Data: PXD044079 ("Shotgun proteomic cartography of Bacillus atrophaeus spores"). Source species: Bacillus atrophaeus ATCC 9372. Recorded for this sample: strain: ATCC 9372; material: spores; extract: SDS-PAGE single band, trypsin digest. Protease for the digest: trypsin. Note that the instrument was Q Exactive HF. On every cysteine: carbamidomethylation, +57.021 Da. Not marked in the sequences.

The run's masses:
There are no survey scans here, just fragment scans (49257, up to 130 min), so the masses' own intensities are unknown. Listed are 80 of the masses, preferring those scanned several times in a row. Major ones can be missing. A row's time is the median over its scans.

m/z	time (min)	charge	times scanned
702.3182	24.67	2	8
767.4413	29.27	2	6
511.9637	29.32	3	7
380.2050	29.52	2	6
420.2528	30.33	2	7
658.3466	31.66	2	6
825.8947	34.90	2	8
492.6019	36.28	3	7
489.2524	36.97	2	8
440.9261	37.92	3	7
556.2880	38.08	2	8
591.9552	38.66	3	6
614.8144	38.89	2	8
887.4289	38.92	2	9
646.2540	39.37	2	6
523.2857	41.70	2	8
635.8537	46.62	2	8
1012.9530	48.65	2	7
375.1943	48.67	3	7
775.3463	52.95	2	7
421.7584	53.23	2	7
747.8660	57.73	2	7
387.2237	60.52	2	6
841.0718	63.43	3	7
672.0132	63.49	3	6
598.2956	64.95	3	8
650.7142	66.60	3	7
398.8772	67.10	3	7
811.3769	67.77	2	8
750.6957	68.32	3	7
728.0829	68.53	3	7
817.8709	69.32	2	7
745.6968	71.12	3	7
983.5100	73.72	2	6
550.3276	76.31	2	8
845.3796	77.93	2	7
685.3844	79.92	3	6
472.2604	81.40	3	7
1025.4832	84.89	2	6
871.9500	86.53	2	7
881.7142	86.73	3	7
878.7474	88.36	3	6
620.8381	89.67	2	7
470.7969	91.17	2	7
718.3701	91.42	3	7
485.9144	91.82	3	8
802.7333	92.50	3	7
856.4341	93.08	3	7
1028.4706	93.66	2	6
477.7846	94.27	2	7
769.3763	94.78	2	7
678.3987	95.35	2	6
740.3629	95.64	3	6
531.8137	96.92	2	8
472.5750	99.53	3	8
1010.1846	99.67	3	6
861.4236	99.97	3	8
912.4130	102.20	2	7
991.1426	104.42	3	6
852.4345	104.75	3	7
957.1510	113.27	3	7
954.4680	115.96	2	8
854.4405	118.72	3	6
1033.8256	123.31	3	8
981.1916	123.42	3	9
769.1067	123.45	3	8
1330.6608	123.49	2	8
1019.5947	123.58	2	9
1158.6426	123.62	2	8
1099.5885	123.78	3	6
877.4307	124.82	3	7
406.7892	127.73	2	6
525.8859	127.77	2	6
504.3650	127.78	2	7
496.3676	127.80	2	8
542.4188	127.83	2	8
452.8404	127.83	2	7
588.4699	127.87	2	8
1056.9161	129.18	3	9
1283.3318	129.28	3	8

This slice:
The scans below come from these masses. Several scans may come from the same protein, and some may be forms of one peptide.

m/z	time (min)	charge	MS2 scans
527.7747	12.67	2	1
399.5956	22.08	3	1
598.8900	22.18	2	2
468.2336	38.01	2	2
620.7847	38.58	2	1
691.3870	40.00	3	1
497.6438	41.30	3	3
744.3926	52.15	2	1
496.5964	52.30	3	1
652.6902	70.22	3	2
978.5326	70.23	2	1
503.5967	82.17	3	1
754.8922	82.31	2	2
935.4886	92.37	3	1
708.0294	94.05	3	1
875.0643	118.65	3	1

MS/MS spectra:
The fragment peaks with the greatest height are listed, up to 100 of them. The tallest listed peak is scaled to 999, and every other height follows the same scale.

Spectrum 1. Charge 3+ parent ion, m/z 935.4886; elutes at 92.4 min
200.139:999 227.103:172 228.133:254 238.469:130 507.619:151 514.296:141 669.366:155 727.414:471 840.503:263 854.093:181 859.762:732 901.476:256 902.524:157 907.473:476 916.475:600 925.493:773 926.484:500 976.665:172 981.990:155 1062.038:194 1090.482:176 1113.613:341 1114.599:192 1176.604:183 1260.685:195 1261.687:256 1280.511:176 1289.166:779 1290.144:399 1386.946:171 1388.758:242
Fragment matches: 200.139 a2, 228.133 b2, 514.296 y5, 727.414 y7, 840.503 y8, 1113.613 y10, 1260.685 y11, 1261.687 y11+i, 1289.166 y22(2+), 1388.758 y12
Proposed sequence: NIPETKYNEEVVQFCLIGRPNVGK 0.90

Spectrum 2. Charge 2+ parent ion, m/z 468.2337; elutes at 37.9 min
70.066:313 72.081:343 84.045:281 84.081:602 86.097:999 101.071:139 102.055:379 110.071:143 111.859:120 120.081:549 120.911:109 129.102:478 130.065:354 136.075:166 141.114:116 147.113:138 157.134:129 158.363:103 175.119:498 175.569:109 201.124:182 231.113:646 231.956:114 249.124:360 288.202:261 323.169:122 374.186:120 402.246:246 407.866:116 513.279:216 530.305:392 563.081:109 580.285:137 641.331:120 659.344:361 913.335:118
Fragment matches: 84.045 imm(E-18), 86.097 imm(L/I), 101.071 imm(Q), 102.055 a1, 120.081 imm(F), 175.119 y1, 249.124 a2, 288.202 y2, 402.246 y3, 513.279 y4-17, 530.305 y4, 641.331 y5-18, 659.344 y5
Proposed sequence: EFEQNIR 0.95

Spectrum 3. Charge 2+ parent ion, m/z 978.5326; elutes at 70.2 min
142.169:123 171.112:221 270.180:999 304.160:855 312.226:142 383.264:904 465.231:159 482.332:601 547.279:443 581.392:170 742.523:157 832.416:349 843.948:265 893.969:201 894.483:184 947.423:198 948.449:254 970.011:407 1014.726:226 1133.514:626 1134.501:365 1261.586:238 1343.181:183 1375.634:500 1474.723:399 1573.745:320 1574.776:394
Fragment matches: 171.112 b2, 270.180 b3, 304.160 y2, 312.226 int. VVI, 383.264 b4, 482.332 b5, 547.279 y4, 581.392 b6, 832.416 y7, 843.948 y14(2+), 970.011 prec-17(2+), 1133.514 y9, 1474.723 y12
Proposed sequence: AVVIVVNKWDAVDKDER 0.99

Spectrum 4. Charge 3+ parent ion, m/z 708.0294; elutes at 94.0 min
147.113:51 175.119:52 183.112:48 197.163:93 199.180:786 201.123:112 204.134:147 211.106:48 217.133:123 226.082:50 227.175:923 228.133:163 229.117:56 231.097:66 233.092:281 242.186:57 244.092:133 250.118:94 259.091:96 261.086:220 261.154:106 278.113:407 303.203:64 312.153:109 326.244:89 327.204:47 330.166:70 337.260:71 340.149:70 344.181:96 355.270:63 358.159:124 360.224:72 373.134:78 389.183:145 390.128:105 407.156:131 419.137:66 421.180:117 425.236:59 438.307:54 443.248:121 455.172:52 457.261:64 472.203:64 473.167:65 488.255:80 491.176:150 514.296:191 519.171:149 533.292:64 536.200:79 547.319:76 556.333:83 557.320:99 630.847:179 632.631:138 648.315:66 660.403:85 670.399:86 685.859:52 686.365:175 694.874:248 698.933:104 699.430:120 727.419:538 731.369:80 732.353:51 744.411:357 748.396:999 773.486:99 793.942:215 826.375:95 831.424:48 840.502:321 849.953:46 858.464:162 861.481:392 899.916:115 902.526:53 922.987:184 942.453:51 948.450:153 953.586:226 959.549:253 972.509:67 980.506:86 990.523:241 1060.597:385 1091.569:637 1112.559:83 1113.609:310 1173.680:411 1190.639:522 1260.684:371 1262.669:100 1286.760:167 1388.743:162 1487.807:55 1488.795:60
Against scan 1, the neutral mass is about 682.38 Da lighter. Recurring here: that scan's y5, y7, y8, y10, y11 and y12.
Fragment matches: 147.113 y1, 204.134 y2, 250.118 a2, 261.086 b2-17, 278.113 b2, 303.203 y3, 327.204 int. VVQ, 340.149 int. EEV-18, 358.159 int. EEV, 373.134 int. NEE, 390.128 b3-17, 407.156 b3, 472.203 int. NEEV, 514.296 y5, 519.171 b4-17, 536.200 b4, 630.847 y11(2+), 670.399 y6, 686.365 y12-17(2+), 694.874 y12(2+), 727.419 y7, 744.411 y13(2+), 793.942 y14(2+), 840.502 y8, 849.953 y15-17(2+), 858.464 y15(2+), 922.987 y16(2+), 953.586 y9, 1113.609 y10, 1260.684 y11, 1388.743 y12, 1487.807 y13
Proposed sequence: YNEEVVQFCLIGRPNVGK 0.99
Looks chimeric with: LIPFEESGHGLFFDEKEK (3+), giving 227.175 b2, 533.292 y4, 648.315 y5, 942.453 y7, 1112.559 y9

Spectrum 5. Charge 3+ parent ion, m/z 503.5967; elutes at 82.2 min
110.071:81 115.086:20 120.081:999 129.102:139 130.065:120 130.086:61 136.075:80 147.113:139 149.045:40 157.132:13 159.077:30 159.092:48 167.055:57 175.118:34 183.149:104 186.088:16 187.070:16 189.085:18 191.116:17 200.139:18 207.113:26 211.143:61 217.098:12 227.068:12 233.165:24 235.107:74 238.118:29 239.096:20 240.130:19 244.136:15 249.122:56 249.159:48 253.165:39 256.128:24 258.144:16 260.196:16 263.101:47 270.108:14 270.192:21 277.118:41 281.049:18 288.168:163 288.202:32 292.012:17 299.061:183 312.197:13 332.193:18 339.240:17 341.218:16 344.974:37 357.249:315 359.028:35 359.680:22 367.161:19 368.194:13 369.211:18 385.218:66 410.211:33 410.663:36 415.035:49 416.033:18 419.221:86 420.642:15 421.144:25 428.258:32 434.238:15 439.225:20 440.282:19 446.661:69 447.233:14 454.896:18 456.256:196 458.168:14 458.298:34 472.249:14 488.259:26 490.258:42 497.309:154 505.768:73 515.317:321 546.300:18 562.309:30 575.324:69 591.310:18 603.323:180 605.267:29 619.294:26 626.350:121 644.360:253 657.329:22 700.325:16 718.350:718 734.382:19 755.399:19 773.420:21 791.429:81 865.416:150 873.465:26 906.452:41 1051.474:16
Fragment matches: 120.081 imm(F), 129.102 y1-18, 130.086 y1-17, 147.113 y1, 159.077 int. GT, 183.149 int. PI-28, 187.070 int. DA, 211.143 int. PI, 235.107 int. FD-28, 238.118 int. GTP-18, 249.122 int. FE-28, 249.159 y5-18(2+), 253.165 b2-17, 256.128 int. GTP, 260.196 y2, 263.101 int. FD, 270.192 b2, 277.118 int. FE, 339.240 y3-18, 357.249 y3, 359.680 b6(2+), 368.194 b3-17, 369.211 int. GTPI, 385.218 b3, 428.258 a4, 439.225 b4-17, 440.282 y4-18, 456.256 b4, 458.298 y4, 497.309 y5-18, 515.317 y5, 575.324 a5, 603.323 b5, 626.350 y6-18, 644.360 y6, 718.350 b6, 773.420 y7-18, 791.429 y7, 865.416 b7, 906.452 y8, 1051.474 b9
Proposed sequence: IRDAFDFEGTPIK 0.99

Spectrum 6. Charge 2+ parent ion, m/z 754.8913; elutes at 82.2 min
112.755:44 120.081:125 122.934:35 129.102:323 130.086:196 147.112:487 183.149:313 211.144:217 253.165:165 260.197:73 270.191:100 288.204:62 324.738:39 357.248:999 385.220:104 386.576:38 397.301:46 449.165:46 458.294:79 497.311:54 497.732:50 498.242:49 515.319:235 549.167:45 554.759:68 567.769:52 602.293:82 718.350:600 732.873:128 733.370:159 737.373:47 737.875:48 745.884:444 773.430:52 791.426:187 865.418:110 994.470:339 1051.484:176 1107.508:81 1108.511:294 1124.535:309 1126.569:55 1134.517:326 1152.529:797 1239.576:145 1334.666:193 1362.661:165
The same neutral mass as scan 5, in a different charge state and at about the same time. The peaks in common include scan 5's b7, b9, y1, y2, y3, y4, y5 and y7.
Fragment matches: 120.081 imm(F), 129.102 y1-18, 130.086 y1-17, 147.112 y1, 183.149 int. PI-28, 211.144 int. PI, 253.165 b2-17, 260.197 y2, 270.191 b2, 357.248 y3, 385.220 b3, 449.165 int. DAFD, 458.294 y4, 497.311 y5-18, 497.732 b8(2+), 515.319 y5, 567.769 b10-18(2+), 718.350 b6, 745.884 prec-18(2+), 791.426 y7, 865.418 b7, 994.470 b8, 1051.484 b9, 1124.535 a10, 1134.517 b10-18, 1152.529 b10, 1239.576 y11, 1334.666 a12, 1362.661 b12
Proposed sequence: IRDAFDFEGTPIK 0.99

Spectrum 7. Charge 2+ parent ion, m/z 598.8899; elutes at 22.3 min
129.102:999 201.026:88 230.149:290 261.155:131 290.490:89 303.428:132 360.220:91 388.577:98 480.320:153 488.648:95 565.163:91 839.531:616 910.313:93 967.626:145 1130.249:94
Fragment matches: 129.102 y1-18, 230.149 b2, 261.155 y2, 360.220 y3, 480.320 int. PVVLA, 839.531 y8, 967.626 y9
Proposed sequence: TKKPVVLAVNK 0.90

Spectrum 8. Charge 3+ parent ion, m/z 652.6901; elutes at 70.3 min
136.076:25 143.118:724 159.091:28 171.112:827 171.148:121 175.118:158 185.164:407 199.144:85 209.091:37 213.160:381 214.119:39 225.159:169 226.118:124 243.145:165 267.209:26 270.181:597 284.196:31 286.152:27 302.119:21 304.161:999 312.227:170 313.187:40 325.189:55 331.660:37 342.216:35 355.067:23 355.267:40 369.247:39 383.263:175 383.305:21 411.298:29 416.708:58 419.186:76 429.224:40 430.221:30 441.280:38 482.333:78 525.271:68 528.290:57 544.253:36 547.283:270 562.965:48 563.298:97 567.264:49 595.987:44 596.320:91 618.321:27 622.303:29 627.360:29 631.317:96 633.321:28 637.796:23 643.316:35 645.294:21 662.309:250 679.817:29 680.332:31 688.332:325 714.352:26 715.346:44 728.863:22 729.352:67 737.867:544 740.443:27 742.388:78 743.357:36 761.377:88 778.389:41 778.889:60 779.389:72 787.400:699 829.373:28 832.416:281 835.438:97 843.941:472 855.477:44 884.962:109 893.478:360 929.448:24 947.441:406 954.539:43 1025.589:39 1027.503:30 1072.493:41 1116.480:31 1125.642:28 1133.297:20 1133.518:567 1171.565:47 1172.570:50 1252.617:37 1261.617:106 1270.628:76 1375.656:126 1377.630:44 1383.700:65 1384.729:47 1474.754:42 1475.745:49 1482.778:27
The same neutral mass as scan 3, in a different charge state and at about the same time. Recurring here: that scan's b3, b4, b5, y2, y4, y7, y9 and y14(2+).
Fragment matches: 143.118 a2, 159.091 imm(W), 171.112 b2, 171.148 int. VV-28, 175.118 y1, 185.164 int. VI-28, 199.144 int. VV, 213.160 int. VI, 214.119 int. VN, 243.145 int. NK, 270.181 b3, 286.152 y2-18, 304.161 y2, 312.227 int. VVI, 313.187 int. VVN, 331.660 y5(2+), 342.216 int. VNK, 355.267 a4, 383.263 b4, 411.298 int. VVIV, 416.708 y7(2+), 419.186 y3, 429.224 int. NKW, 441.280 int. VVNK, 482.333 b5, 528.290 int. VNKW, 544.253 int. NKWD, 547.283 y4, 562.965 y14(3+), 563.298 y14(3+)+i, 567.264 y9(2+), 595.987 y15(3+), 596.320 y15(3+)+i, 622.303 y10-18(2+), 631.317 y10(2+), 662.309 y5, 679.817 y11-17(2+), 688.332 y11(2+), 728.863 y12-18(2+), 729.352 y12-17(2+), 737.867 y12(2+), 761.377 y6, 778.389 y13-18(2+), 778.889 y13-17(2+), 779.389 y13-17(2+)+i, 787.400 y13(2+), 832.416 y7, 843.941 y14(2+), 884.962 y15-17(2+), 893.478 y15(2+), 947.441 y8, 1133.518 y9, 1261.617 y10, 1375.656 y11
Proposed sequence: AVVIVVNKWDAVDKDER 0.99

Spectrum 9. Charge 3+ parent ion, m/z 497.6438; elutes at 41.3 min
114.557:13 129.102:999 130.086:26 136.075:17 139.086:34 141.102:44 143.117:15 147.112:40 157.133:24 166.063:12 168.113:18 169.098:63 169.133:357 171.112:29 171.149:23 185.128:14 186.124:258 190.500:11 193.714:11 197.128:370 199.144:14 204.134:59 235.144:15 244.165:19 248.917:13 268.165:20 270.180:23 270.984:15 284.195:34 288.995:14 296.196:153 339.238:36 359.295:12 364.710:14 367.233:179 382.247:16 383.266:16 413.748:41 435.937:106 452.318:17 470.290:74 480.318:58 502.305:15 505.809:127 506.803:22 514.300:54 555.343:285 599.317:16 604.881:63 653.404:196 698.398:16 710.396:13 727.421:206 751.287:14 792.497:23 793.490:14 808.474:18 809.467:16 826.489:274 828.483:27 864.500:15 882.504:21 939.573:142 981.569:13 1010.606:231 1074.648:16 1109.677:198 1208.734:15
Fragment matches: 129.102 y1-18, 130.086 y1-17, 143.117 int. VA-28, 147.112 y1, 157.133 int. AI-28, 168.113 b2-18, 169.098 b2-17, 169.133 int. PV-28, 171.112 int. VA, 171.149 int. VV-28, 185.128 int. AI, 186.124 b2, 197.128 int. PV, 199.144 int. VV, 204.134 y2, 268.165 b6-17(2+), 270.180 int. VVA, 284.195 int. VAI, 296.196 int. PVV, 367.233 int. PVVA, 382.247 b4, 383.266 int. VVAI, 413.748 y8(2+), 435.937 y13(3+), 470.290 y9(2+), 480.318 int. PVVAI, 505.809 y10(2+), 514.300 y5, 555.343 y11(2+), 604.881 y12(2+), 653.404 y13(2+), 710.396 y7-17, 727.421 y7, 809.467 y8-17, 826.489 y8, 939.573 y9, 1010.606 y10, 1109.677 y11
Proposed sequence: GKPVVAIVGRPNVGK 0.99

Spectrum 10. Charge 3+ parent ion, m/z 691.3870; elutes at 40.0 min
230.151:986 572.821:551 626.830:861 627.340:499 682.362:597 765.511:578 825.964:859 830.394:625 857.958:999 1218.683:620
Fragment matches: 230.151 b2, 825.964 y15-64(2+), 830.394 y7-64, 857.958 y15(2+)
Proposed sequence: TKKPVVLAVNKLDNTEM[Oxidation]R 0.60

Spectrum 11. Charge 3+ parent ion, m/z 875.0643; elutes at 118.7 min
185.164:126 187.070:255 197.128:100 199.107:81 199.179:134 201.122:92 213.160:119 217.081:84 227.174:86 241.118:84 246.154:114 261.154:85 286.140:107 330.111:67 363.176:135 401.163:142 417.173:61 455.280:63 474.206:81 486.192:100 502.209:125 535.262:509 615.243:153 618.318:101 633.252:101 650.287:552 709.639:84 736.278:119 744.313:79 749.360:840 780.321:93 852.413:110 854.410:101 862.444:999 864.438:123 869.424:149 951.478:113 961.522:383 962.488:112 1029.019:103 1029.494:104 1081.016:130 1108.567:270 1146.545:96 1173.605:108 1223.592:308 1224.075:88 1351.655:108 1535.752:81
Fragment matches: 185.164 int. VI-28, 187.070 b2, 213.160 int. VI, 217.081 int. DT, 286.140 b3, 363.176 y3, 401.163 b4, 486.192 int. NQQD, 502.209 b5, 535.262 y5, 615.243 b6-18, 633.252 b6, 650.287 y6, 749.360 y7, 780.321 b7, 862.444 y8, 961.522 y9, 1108.567 y10, 1223.592 y11, 1351.655 y12
Proposed sequence: DAVDTMFSYNQQDFVIVDTAGMR 0.99

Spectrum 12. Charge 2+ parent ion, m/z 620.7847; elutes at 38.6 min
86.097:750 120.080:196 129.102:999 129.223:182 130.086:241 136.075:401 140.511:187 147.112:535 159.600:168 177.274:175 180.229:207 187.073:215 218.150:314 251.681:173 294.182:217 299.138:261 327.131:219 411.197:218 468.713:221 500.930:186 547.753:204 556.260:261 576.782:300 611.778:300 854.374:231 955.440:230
Fragment matches: 129.102 y1-18, 130.086 y1-17, 147.112 y1, 187.073 b2, 218.150 y2, 547.753 y11-17(2+), 556.260 y11(2+), 611.778 prec-18(2+), 854.374 y8, 955.440 y9
Proposed sequence: EGVTAADEEVAK with a sodium ion in place of a proton (+21.982 Da) (unlocalised) 0.90

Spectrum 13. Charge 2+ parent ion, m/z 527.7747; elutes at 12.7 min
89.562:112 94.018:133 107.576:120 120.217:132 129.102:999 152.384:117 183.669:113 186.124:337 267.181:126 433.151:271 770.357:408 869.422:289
Fragment matches: 129.102 y1-18, 186.124 b2, 267.181 b3-18, 770.357 y6, 869.422 y7
Proposed sequence: GKVYETTEK 0.90

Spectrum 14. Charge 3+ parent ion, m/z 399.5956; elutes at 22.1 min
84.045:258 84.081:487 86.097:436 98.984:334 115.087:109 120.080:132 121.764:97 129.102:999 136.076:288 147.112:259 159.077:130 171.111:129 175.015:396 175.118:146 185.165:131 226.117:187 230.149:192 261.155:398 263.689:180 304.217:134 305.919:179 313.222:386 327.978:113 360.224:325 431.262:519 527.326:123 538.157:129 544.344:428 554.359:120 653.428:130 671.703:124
The same neutral mass as scan 7, in a different charge state and at about the same time. Recurring here: scan 7's b2, y2 and y3.
Fragment matches: 84.081 imm(K-17), 86.097 imm(L/I), 129.102 y1-18, 147.112 y1, 171.111 b3-17(2+), 230.149 b2, 261.155 y2, 360.224 y3, 431.262 y4, 527.326 y5-17, 544.344 y5, 554.359 b5, 653.428 b6
Proposed sequence: TKKPVVLAVNK 0.99

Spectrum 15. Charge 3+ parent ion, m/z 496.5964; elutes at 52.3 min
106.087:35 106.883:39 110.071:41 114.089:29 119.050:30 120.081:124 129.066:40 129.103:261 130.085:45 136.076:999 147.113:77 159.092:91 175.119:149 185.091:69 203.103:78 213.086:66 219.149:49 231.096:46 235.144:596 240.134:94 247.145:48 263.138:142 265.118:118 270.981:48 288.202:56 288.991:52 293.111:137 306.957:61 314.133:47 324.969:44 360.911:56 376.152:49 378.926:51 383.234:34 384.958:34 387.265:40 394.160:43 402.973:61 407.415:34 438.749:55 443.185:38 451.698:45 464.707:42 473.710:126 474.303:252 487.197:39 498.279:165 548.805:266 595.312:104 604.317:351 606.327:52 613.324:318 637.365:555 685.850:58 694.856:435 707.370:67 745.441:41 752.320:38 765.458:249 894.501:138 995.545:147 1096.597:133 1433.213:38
Fragment matches: 136.076 imm(Y), 175.119 y1, 185.091 int. TT-18, 203.103 int. TT, 213.086 int. ET-18, 231.096 int. ET, 235.144 a2, 263.138 b2, 265.118 int. YE-28, 288.202 y2, 293.111 int. YE, 376.152 int. YET-18, 383.234 y6(2+), 387.265 y3, 394.160 int. YET, 438.749 y7-18(2+), 474.303 y4, 498.279 y8(2+), 548.805 y9(2+), 604.317 y10-18(2+), 613.324 y10(2+), 637.365 y5, 685.850 y11-18(2+), 694.856 y11(2+), 765.458 y6, 894.501 y7, 995.545 y8, 1096.597 y9
Proposed sequence: VYETTEKYSVLR 0.99

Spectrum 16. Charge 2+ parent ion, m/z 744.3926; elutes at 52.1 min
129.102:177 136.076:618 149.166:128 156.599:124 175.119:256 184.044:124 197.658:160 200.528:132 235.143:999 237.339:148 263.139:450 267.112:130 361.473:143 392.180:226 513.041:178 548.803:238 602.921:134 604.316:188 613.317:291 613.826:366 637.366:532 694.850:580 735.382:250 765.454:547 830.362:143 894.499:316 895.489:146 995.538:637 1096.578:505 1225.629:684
Same neutral mass as scan 15, at another charge and at about the same time. Recurring here: scan 15's y5, y6, y7, y8, y9, y9(2+), y10(2+) and y11(2+).
Fragment matches: 136.076 imm(Y), 175.119 y1, 235.143 a2, 263.139 b2, 392.180 b3, 548.803 y9(2+), 604.316 y10-18(2+), 613.317 y10(2+), 637.366 y5, 694.850 y11(2+), 735.382 prec-18(2+), 765.454 y6, 894.499 y7, 995.538 y8, 1096.578 y9, 1225.629 y10
Proposed sequence: VYETTEKYSVLR 0.99

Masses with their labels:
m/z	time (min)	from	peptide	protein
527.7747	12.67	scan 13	GKVYETTEK	engA
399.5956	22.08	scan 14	TKKPVVLAVNK	engA
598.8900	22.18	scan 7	TKKPVVLAVNK	engA
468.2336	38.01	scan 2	EFEQNIR	engA
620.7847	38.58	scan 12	EGVTAADEEVAK plus a sodium ion in place of a proton (+21.982 Da), site not determined	engA
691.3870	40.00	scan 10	TKKPVVLAVNKLDNTEM[Oxidation]R (uncertain)	engA, if the peptide is right
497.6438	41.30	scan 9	GKPVVAIVGRPNVGK	engA
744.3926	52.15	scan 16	VYETTEKYSVLR	engA
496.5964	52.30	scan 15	VYETTEKYSVLR	engA
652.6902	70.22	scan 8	AVVIVVNKWDAVDKDER	engA
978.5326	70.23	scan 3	AVVIVVNKWDAVDKDER	engA
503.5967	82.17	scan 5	IRDAFDFEGTPIK	engA
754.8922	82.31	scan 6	IRDAFDFEGTPIK	engA
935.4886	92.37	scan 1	NIPETKYNEEVVQFCLIGRPNVGK	engA
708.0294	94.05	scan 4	YNEEVVQFCLIGRPNVGK	engA
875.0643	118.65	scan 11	DAVDTMFSYNQQDFVIVDTAGMR	engA

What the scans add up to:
- Scans 1, 2, 3, 4, 5, 6, 7, 8, 9, 11, 12, 13, 14, 15 and 16: 11 peptides of GTPase Der (engA, A0ABN3ZB85). These scans cover residues 2-16, 94-105, 110-120, 165-188, 212-234, 237-250, 288-304, 308-314 and 417-429 of its 436 residues. Scan 10 may belong here too.